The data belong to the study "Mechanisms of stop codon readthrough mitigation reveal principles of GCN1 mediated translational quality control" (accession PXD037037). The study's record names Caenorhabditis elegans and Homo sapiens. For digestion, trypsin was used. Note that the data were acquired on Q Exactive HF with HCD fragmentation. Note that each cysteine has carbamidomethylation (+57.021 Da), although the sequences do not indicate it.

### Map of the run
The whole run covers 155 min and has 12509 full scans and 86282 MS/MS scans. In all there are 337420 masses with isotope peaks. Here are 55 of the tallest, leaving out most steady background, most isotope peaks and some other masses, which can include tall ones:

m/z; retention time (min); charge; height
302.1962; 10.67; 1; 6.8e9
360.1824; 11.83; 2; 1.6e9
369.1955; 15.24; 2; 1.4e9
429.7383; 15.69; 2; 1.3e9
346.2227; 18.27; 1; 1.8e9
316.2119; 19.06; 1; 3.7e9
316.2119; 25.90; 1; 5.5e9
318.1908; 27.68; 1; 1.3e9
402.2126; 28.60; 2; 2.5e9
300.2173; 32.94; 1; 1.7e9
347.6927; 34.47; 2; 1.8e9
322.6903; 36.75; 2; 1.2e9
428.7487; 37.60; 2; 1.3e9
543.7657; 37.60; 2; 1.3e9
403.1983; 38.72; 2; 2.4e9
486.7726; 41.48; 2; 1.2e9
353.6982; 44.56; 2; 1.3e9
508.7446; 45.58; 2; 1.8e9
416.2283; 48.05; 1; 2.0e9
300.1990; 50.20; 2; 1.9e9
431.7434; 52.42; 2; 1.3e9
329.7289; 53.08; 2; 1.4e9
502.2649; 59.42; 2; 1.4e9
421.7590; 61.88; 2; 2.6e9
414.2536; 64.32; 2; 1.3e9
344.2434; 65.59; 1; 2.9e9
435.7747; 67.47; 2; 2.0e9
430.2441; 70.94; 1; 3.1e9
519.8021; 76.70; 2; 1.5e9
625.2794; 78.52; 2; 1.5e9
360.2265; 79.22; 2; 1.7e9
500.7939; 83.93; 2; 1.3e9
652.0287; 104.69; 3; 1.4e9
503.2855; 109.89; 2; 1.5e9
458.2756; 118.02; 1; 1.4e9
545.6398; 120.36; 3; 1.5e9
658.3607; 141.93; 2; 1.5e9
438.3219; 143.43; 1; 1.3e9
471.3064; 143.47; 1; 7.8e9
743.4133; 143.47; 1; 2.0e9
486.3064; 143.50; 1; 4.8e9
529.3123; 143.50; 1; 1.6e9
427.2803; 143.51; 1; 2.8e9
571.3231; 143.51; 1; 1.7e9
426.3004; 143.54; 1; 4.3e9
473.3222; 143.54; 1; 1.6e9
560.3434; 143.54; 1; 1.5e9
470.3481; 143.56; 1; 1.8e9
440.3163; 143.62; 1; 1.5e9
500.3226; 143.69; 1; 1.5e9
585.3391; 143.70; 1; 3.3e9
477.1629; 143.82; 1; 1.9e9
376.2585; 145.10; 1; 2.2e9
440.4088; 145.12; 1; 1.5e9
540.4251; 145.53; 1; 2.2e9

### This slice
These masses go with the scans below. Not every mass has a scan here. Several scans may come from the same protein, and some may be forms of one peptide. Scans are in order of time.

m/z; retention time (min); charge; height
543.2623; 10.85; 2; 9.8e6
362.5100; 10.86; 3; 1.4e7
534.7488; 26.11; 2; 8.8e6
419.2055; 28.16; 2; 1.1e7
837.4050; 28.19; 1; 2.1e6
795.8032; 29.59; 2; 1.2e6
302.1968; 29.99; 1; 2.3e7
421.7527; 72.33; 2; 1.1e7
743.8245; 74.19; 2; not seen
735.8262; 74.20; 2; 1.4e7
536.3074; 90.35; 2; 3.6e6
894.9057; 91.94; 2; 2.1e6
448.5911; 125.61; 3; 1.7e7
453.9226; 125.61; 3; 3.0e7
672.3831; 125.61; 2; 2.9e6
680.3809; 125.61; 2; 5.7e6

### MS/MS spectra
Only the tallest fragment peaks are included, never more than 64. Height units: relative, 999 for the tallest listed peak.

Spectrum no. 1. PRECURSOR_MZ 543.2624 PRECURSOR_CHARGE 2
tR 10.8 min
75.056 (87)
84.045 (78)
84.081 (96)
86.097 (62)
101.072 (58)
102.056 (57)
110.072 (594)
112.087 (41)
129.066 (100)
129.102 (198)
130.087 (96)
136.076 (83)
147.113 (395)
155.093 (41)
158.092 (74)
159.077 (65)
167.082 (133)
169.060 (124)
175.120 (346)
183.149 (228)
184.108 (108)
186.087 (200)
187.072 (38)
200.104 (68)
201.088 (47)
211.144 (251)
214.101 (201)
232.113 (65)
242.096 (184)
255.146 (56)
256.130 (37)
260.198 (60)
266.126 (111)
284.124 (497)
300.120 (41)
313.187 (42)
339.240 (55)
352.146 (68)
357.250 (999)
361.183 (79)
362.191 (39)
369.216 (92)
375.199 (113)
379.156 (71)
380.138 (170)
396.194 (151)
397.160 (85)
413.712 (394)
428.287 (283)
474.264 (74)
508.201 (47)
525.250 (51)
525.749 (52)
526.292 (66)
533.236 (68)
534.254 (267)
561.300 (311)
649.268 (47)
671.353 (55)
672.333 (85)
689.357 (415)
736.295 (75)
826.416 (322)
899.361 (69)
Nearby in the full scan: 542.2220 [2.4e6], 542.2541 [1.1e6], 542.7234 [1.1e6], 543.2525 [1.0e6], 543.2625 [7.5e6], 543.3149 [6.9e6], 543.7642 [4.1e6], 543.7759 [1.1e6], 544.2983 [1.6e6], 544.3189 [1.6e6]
Marked peaks:
* 175.12 = y1 +R
* 375.20 = y3 +AE
* 474.26 = y4 +V
* 561.30 = y5 +S
* 689.36 = y6 +Q
* 826.42 = y7 +H
* 413.71 = y7^2
* 397.16 = b3 +QMH
* 158.09 = y1-17
* 671.35 = y6-18
* 672.33 = y6-17
* 242.10 = b2-18
* 379.16 = b3-18
* 380.14 = b3-17
* 508.20 = b4-17
* 101.07 = a1
* 232.11 = a2
* 534.25 = p-18^2
* 84.05 = Imm-E-18
* 102.06 = Imm-E
* 110.07 = Imm-H
* 112.09 = Imm-R-17
Possible sequences:
* QMHQSVAER - near certain, 99%
From: Succinate dehydrogenase [ubiquinone] iron-sulfur subunit, mitochondrial (sdhb-1, Q09545)

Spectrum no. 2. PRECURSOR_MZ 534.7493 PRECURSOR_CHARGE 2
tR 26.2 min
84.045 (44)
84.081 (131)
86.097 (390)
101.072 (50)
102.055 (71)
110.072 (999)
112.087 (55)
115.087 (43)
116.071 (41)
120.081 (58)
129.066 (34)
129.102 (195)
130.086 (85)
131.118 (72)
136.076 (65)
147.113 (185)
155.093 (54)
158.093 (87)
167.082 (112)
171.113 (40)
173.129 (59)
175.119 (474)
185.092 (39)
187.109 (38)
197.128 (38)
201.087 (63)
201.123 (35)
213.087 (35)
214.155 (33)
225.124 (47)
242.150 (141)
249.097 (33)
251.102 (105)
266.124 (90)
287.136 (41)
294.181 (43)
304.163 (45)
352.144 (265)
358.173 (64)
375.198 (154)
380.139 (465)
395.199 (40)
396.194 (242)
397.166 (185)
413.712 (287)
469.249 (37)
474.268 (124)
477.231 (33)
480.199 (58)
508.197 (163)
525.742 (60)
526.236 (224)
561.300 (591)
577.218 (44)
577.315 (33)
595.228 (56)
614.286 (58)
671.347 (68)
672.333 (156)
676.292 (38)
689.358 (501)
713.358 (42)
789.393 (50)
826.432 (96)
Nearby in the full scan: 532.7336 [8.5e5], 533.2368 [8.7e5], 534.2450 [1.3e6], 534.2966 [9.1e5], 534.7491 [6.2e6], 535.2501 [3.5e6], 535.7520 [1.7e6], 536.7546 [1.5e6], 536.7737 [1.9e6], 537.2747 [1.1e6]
Compared with scan 1, the neutral mass is about 17.03 Da lighter. Recurring here: that scan's y1, y3, y4, y5, y6 and y7^2. Moved by the same mass: that scan's b3 to 380.14.
Marked peaks:
* 175.12 = y1 +R
* 304.16 = y2 +E
* 375.20 = y3 +A
* 474.27 = y4 +V
* 561.30 = y5 +S
* 689.36 = y6 +Q
* 413.71 = y7^2 +H
* 380.14 = b3 +(pyro)-QMH
* 508.20 = b4 +Q
* 595.23 = b5 +S
* 158.09 = y1-17
* 287.14 = y2-17
* 358.17 = y3-17
* 671.35 = y6-18
* 672.33 = y6-17
* 577.22 = b5-18
* 676.29 = b6-18
* 84.05 = a1
* 352.14 = a3
* 480.20 = a4
* 525.74 = p-18^2
* 526.24 = p-17^2
* 171.11 = internal VA
* 187.11 = internal SV
* 201.09 = internal AE
* 266.12 = internal HQ
* 397.17 = internal MHQ
* 101.07 = Imm-Q
* 102.06 = Imm-E
* 110.07 = Imm-H
* 112.09 = Imm-R-17
Possible sequences:
* (pyro)-QMHQSVAER - near certain, 99%
From: Succinate dehydrogenase [ubiquinone] iron-sulfur subunit, mitochondrial (sdhb-1, Q09545)

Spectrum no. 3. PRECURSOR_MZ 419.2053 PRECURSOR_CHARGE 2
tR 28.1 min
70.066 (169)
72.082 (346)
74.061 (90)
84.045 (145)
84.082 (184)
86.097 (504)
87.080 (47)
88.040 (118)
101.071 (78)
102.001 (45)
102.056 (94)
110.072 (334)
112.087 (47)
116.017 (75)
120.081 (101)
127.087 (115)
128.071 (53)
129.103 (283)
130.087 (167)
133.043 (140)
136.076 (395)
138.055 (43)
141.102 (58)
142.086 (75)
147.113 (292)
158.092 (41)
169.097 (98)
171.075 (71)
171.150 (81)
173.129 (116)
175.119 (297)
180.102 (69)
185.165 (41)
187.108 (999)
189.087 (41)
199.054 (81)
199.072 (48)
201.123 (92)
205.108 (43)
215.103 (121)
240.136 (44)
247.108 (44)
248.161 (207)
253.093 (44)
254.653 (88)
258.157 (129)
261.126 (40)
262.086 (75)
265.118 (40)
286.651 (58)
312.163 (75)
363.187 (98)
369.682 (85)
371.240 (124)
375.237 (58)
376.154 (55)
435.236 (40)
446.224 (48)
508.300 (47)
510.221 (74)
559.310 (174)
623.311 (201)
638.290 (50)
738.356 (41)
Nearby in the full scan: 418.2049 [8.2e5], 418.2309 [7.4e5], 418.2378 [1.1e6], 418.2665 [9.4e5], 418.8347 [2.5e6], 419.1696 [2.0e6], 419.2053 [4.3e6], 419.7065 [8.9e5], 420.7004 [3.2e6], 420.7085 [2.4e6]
Marked peaks:
* 147.11 = y1 +K
* 248.16 = y2 +T
* 363.19 = y3 +D
* 510.22 = y4 +M(ox)
* 623.31 = y5 +L
* 215.10 = b2 +DV
* 129.10 = y1-18
* 130.09 = y1-17
* 446.22 = y4-64
* 559.31 = y5-64
* 88.04 = a1
* 187.11 = a2
* 376.15 = internal LM(ox)D
* 72.08 = Imm-V
* 74.06 = Imm-T
* 84.08 = Imm-K-17
* 86.10 = Imm-L/I
Possible sequences:
* DVLM(ox)DTK - very likely, 85%
From: Transthyretin-like family protein (ttr-32, Q95Y92)

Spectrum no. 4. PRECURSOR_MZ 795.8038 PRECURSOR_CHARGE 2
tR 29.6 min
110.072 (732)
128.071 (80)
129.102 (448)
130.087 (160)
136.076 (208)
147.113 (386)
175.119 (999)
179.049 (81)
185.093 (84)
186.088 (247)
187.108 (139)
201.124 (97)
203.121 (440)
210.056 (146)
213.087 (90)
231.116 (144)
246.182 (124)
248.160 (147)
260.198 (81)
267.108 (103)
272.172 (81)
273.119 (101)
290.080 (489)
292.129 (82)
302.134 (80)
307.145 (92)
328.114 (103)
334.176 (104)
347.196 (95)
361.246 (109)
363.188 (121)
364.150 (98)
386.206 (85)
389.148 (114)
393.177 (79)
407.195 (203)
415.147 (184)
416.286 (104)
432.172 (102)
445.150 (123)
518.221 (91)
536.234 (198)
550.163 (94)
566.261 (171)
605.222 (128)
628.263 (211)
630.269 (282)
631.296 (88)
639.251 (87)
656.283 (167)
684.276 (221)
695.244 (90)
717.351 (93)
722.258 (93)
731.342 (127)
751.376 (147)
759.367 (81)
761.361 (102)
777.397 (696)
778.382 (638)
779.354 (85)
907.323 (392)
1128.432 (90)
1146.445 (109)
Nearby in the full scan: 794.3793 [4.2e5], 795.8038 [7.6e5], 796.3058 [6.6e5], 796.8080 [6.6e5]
Marked peaks:
* 179.05 = y1 +C
* 445.15 = y3 +HE
* 695.24 = y5 +YS
* 907.32 = y7 +PD
* 231.12 = b2 +MV
* 684.28 = b6
* 1146.45 = b10
* 290.08 = y2-18
* 1128.43 = b10-18
* 203.12 = a2
* 656.28 = a6
* 302.13 = internal VDS
* 110.07 = Imm-H
* 136.08 = Imm-Y
Possible sequences:
* MVDSNHPDYSHEC - toss-up, 60%
From: Protein unc-87 (unc-87, P37806), if the peptide is right

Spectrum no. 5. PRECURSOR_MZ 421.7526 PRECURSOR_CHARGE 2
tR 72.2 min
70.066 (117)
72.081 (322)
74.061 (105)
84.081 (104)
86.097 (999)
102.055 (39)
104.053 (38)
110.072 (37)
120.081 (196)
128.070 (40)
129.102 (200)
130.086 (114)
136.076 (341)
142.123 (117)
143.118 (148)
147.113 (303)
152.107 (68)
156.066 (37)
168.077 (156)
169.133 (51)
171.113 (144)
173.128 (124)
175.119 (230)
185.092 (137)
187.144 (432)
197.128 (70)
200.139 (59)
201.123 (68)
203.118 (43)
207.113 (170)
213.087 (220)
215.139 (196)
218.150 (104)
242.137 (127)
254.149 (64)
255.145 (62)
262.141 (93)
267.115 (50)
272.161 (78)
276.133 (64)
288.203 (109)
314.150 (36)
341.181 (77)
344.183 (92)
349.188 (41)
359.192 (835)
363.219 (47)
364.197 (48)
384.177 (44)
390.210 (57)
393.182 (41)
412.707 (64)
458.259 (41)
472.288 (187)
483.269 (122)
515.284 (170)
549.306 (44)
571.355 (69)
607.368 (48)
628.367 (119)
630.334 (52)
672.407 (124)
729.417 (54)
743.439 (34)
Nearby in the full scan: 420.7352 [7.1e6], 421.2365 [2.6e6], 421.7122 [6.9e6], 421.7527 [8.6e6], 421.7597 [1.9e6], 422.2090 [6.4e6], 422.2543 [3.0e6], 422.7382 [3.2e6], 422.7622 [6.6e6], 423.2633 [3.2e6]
Marked peaks:
* 147.11 = y1 +K
* 262.14 = y2 +D
* 359.19 = y3 +P
* 458.26 = y4 +V
* 515.28 = y5 +G
* 628.37 = y6 +I
* 729.42 = y7 +T
* 215.14 = b2 +LT
* 129.10 = y1-18
* 130.09 = y1-17
* 341.18 = y3-18
* 197.13 = b2-18
* 187.14 = a2
* 185.09 = internal PD-28
* 213.09 = internal PD
* 254.15 = internal GVP
* 70.07 = Imm-P
* 72.08 = Imm-V
* 74.06 = Imm-T
* 84.08 = Imm-K-17
* 86.10 = Imm-L/I
Possible sequences:
* LTIGVPDK - near certain, 99%
From: Transthyretin-like family protein (ttr-32, Q95Y92)
Likely co-fragmented peptide: VATVSLPR [z=2] - b2 171.11, y1 175.12, b3 272.16, y4 472.29, y5 571.36, y6 672.41, y7 743.44

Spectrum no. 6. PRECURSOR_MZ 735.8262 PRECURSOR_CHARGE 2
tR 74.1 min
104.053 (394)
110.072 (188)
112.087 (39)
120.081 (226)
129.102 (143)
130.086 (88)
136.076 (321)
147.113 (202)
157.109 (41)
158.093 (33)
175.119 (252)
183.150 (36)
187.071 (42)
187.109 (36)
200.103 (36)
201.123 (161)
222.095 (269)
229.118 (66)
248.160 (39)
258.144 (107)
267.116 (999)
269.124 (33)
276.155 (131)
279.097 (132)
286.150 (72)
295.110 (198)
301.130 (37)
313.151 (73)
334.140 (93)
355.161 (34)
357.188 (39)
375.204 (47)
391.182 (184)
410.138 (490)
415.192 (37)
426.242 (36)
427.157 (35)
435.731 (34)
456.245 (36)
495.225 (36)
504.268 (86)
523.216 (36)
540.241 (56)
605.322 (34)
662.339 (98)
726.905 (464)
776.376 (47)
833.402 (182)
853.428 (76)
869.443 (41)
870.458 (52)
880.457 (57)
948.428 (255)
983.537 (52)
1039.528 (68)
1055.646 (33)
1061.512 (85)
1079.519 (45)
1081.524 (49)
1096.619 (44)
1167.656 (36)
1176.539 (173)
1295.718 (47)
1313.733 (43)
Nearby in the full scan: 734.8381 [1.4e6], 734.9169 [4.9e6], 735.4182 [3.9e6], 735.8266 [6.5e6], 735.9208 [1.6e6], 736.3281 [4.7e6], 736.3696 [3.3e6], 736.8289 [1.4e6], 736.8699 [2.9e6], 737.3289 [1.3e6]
Marked peaks:
* 147.11 = y1 +K
* 276.16 = y2 +E
* 391.18 = y3 +D
* 504.27 = y4 +I
* 605.32 = y5 +T
* 662.34 = y6 +G
* 776.38 = y7 +N
* 833.40 = y8 +G
* 948.43 = y9 +D
* 1061.51 = y10 +I
* 1176.54 = y11 +D
* 295.11 = b2 +MY
* 410.14 = b3 +D
* 523.22 = b4 +I
* 129.10 = y1-18
* 130.09 = y1-17
* 258.14 = y2-18
* 267.12 = a2
* 495.23 = a4
* 201.12 = internal DI-28
* 229.12 = internal DI
* 279.10 = internal YD
* 104.05 = Imm-M
* 136.08 = Imm-Y
Possible sequences:
* MYDIDGNGTIDEK - near certain, 99%
From: Neuronal calcium sensor 2 (ncs-2, P36609)

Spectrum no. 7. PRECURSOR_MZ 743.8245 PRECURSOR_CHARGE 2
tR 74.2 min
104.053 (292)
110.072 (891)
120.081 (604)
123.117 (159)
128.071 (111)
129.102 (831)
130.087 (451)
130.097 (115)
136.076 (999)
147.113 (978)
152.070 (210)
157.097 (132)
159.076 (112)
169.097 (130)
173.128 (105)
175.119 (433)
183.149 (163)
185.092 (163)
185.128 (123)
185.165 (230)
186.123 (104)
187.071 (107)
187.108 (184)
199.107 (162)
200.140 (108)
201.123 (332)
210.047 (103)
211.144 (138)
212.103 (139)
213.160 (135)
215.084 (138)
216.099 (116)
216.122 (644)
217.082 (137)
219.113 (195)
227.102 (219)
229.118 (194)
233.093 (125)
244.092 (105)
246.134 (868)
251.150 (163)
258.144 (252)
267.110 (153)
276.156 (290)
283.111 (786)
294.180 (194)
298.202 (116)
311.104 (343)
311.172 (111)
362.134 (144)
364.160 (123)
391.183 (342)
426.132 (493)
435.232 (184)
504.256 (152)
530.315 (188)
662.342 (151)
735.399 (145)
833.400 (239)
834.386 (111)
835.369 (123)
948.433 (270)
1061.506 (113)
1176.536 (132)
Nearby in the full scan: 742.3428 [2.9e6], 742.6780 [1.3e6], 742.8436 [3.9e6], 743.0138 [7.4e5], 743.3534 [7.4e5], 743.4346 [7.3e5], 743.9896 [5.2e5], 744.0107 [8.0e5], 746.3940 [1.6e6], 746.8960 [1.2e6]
Against scan 6, this peptide measures about 16.00 Da heavier. The peaks in common include that scan's y1, y2, y3, y6, y8, y9, y10 and y11. Shifted by that mass: that scan's b2 to 311.10, b3 to 426.13.
Marked peaks:
* 147.11 = y1 +K
* 276.16 = y2 +E
* 391.18 = y3 +D
* 662.34 = y6 +GTI
* 833.40 = y8 +GN
* 948.43 = y9 +D
* 1061.51 = y10 +I
* 1176.54 = y11 +D
* 311.10 = b2 +M(ox)Y
* 426.13 = b3 +D
* 129.10 = y1-18
* 130.09 = y1-17
* 258.14 = y2-18
* 362.13 = b3-64
* 283.11 = a2
* 104.05 = Imm-M
* 136.08 = Imm-Y
Possible sequences:
* M(ox)YDIDGNGTIDEK - near certain, 99%
From: Neuronal calcium sensor 2 (ncs-2, P36609)

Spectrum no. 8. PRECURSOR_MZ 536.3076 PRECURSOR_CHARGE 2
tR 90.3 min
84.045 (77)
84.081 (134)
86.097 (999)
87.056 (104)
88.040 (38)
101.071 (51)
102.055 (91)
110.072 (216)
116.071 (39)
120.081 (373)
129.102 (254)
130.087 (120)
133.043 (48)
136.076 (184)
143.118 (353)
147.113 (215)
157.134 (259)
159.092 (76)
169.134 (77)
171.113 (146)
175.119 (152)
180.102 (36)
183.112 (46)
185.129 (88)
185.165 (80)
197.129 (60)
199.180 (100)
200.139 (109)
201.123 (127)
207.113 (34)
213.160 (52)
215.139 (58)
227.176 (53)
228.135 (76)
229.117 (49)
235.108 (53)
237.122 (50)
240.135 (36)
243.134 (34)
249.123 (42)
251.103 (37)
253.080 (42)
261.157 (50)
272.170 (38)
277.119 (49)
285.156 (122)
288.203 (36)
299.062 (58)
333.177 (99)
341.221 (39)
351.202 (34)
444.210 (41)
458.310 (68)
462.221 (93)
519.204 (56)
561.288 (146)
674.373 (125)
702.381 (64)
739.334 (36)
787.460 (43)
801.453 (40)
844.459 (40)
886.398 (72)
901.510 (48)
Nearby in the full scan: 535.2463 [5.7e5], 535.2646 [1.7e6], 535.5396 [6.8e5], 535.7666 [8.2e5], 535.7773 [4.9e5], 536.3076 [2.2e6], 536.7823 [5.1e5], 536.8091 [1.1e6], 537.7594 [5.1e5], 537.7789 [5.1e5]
Marked peaks:
* 147.11 = y1 +K
* 333.18 = y3 +GE
* 462.22 = y4 +E
* 561.29 = y5 +V
* 674.37 = y6 +I
* 787.46 = y7 +L
* 171.11 = b2 +GL
* 285.16 = b3 +N
* 129.10 = y1-18
* 130.09 = y1-17
* 444.21 = y4-18
* 143.12 = a2
* 341.22 = internal LNL
* 84.05 = Imm-E-18
* 84.08 = Imm-K-17
* 86.10 = Imm-L/I
* 87.06 = Imm-N
* 102.06 = Imm-E
Possible sequences:
* GLNLIVEGEK - near certain, 99%
From: Inheritance of peroxisomes protein 1 (spg-20, O44735)

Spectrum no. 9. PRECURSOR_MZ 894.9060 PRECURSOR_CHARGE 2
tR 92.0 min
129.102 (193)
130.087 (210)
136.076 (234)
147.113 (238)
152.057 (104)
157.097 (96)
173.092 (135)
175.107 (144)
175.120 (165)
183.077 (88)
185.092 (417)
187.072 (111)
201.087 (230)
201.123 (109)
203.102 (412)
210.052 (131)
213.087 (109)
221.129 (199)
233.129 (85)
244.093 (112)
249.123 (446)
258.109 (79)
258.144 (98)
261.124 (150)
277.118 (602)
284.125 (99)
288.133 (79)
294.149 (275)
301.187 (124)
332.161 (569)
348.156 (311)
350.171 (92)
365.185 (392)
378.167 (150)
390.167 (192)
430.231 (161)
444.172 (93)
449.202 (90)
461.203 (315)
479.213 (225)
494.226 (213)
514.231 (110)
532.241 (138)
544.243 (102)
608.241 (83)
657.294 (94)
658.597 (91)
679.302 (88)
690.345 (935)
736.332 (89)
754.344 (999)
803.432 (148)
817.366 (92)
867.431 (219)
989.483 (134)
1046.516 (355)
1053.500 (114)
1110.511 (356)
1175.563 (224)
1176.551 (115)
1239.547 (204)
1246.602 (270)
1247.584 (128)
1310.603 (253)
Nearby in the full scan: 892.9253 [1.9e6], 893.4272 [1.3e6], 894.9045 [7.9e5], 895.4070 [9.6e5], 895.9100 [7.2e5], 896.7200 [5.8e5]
Marked peaks:
* 147.11 = y1 +K
* 294.15 = y2 +M(ox)
* 365.19 = y3 +A
* 494.23 = y4 +E
* 657.29 = y5 +Y
* 754.34 = y6 +P
* 867.43 = y7 +L
* 1053.50 = y9 +GE
* 1110.51 = y10 +G
* 1239.55 = y11 +E
* 1310.60 = y12 +A
* 203.10 = b2 +TT
* 350.17 = b3 +F
* 479.21 = b4 +E
* 679.30 = b6 +AE
* 129.10 = y1-18
* 130.09 = y1-17
* 277.12 = y2-17
* 301.19 = y3-64
* 348.16 = y3-17
* 430.23 = y4-64
* 690.35 = y6-64
* 736.33 = y6-18
* 803.43 = y7-64
* 1046.52 = y10-64
* 1175.56 = y11-64
* 1246.60 = y12-64
* 185.09 = b2-18
* 332.16 = b3-18
* 461.20 = b4-18
* 532.24 = b5-18
* 175.11 = a2
* 173.09 = internal EA-28
* 183.08 = internal EA-18
* 187.07 = internal EG
* 201.09 = internal EA
* 221.13 = internal TF-28
* 233.13 = internal PY-28
* 244.09 = internal EGG
* 249.12 = internal TF
* 258.11 = internal AEG
* 261.12 = internal PY
* 378.17 = internal TFE
* 390.17 = internal PYE
* 449.20 = internal TFEA
* 608.24 = internal PYEAM(ox)
* 136.08 = Imm-Y
Possible sequences:
* TTFEAEGGELPYEAM(ox)K - near certain, 99%
From: Protein unc-87 (unc-87, P37806)

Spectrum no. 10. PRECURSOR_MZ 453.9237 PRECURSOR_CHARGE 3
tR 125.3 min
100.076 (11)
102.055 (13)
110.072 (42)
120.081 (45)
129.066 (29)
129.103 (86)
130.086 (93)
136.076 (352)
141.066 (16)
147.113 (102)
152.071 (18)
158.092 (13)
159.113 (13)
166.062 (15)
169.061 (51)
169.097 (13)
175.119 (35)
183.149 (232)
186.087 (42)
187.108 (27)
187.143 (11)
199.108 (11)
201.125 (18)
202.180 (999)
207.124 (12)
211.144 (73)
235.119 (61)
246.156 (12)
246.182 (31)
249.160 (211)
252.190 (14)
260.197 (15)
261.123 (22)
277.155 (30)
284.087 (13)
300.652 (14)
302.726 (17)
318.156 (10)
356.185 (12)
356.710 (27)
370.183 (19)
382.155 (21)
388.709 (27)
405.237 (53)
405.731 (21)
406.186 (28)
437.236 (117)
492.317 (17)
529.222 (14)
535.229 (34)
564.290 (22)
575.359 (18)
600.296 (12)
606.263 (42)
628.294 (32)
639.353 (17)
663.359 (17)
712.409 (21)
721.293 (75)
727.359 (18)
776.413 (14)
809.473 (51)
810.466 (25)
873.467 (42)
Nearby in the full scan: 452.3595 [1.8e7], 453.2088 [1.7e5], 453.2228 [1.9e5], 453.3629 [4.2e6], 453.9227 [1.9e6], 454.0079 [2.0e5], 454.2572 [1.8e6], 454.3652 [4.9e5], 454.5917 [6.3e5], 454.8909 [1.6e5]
Marked peaks:
* 147.11 = y1 +K
* 246.18 = y2 +V
* 492.32 = y4 +FV
* 639.35 = y5 +M(ox)
* 776.41 = y6 +H
* 388.71 = y6^2
* 873.47 = y7 +P
* 437.24 = y7^2
* 277.16 = b2 +IY
* 129.10 = y1-18
* 130.09 = y1-17
* 575.36 = y5-64
* 712.41 = y6-64
* 356.71 = y6-64^2
* 809.47 = y7-64
* 405.24 = y7-64^2
* 249.16 = a2
* 382.16 = internal PHM(ox)
* 529.22 = internal PHM(ox)F
* 628.29 = internal PHM(ox)FV
* 727.36 = internal PHM(ox)FVV
* 110.07 = Imm-H
* 120.08 = Imm-F
* 136.08 = Imm-Y
Possible sequences:
* IYPLPHM(ox)FVVK - near certain, 99%
From: Succinate dehydrogenase [ubiquinone] iron-sulfur subunit, mitochondrial (sdhb-1, Q09545)

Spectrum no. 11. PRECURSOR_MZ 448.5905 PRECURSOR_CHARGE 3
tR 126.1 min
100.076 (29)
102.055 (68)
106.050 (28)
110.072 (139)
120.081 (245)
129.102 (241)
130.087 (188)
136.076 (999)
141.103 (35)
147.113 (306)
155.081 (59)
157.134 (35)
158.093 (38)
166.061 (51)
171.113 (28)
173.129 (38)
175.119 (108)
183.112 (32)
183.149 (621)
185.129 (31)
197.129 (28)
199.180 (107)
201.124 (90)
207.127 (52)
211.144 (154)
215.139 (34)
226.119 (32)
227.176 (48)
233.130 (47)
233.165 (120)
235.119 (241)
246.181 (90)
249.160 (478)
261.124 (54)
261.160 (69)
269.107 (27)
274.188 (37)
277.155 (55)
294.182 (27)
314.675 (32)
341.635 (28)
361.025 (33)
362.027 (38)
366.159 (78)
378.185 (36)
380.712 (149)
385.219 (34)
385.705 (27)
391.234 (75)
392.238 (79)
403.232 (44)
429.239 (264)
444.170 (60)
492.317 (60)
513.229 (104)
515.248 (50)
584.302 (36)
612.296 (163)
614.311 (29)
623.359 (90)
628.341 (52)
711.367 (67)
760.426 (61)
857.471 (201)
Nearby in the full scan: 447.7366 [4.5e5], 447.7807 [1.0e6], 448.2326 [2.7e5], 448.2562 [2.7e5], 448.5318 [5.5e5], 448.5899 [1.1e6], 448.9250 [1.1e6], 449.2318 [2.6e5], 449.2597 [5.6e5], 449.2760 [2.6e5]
Against scan 10, this peptide measures about 16.00 Da lighter. Recurring here: scan 10's b2, y1, y2 and y4. Moved by the same mass, divided by the ion's charge: scan 10's y5 to 623.36, y6^2 to 380.71, y7 to 857.47, y7^2 to 429.24.
Marked peaks:
* 147.11 = y1 +K
* 246.18 = y2 +V
* 173.13 = y3^2 +V
* 492.32 = y4 +F
* 623.36 = y5 +M
* 380.71 = y6^2 +H
* 857.47 = y7 +P
* 429.24 = y7^2
* 277.16 = b2 +IY
* 129.10 = y1-18
* 130.09 = y1-17
* 249.16 = a2
* 183.15 = internal PL-28
* 211.14 = internal PL
* 233.13 = internal YP-28
* 235.12 = internal PH
* 261.12 = internal YP
* 269.11 = internal HM
* 366.16 = internal PHM
* 378.19 = internal MFV
* 513.23 = internal PHMF
* 612.30 = internal PHMFV
* 711.37 = internal PHMFVV
* 110.07 = Imm-H
* 120.08 = Imm-F
* 136.08 = Imm-Y
Possible sequences:
* IYPLPHMFVVK - near certain, 99%
From: Succinate dehydrogenase [ubiquinone] iron-sulfur subunit, mitochondrial (sdhb-1, Q09545)

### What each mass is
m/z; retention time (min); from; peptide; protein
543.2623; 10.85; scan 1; QMHQSVAER; sdhb-1
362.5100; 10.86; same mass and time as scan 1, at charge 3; QMHQSVAER; sdhb-1
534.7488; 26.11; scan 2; (pyro)-QMHQSVAER; sdhb-1
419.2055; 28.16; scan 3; DVLM(ox)DTK; ttr-32
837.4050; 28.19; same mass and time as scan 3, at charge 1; DVLM(ox)DTK; ttr-32
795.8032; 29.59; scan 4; MVDSNHPDYSHEC (uncertain); unc-87, if the peptide is right
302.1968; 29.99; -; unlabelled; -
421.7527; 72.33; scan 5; LTIGVPDK; ttr-32
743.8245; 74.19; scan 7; M(ox)YDIDGNGTIDEK; ncs-2
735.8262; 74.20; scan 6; MYDIDGNGTIDEK; ncs-2
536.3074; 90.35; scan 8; GLNLIVEGEK; spg-20
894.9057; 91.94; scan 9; TTFEAEGGELPYEAM(ox)K; unc-87
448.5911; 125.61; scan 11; IYPLPHMFVVK; sdhb-1
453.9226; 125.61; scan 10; IYPLPHM(ox)FVVK; sdhb-1
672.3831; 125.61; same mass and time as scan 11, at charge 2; IYPLPHMFVVK; sdhb-1
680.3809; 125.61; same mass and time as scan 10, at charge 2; IYPLPHM(ox)FVVK; sdhb-1

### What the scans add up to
- Scans 1, 2, 10 and 11: 2 peptides of Succinate dehydrogenase [ubiquinone] iron-sulfur subunit, mitochondrial (sdhb-1, Q09545). These scans cover residues 141-151 and 183-191 of its 298 residues.
- Scans 3 and 5: 2 peptides of Transthyretin-like family protein (ttr-32, Q95Y92). These scans cover residues 47-53 and 98-105 of its 139 residues.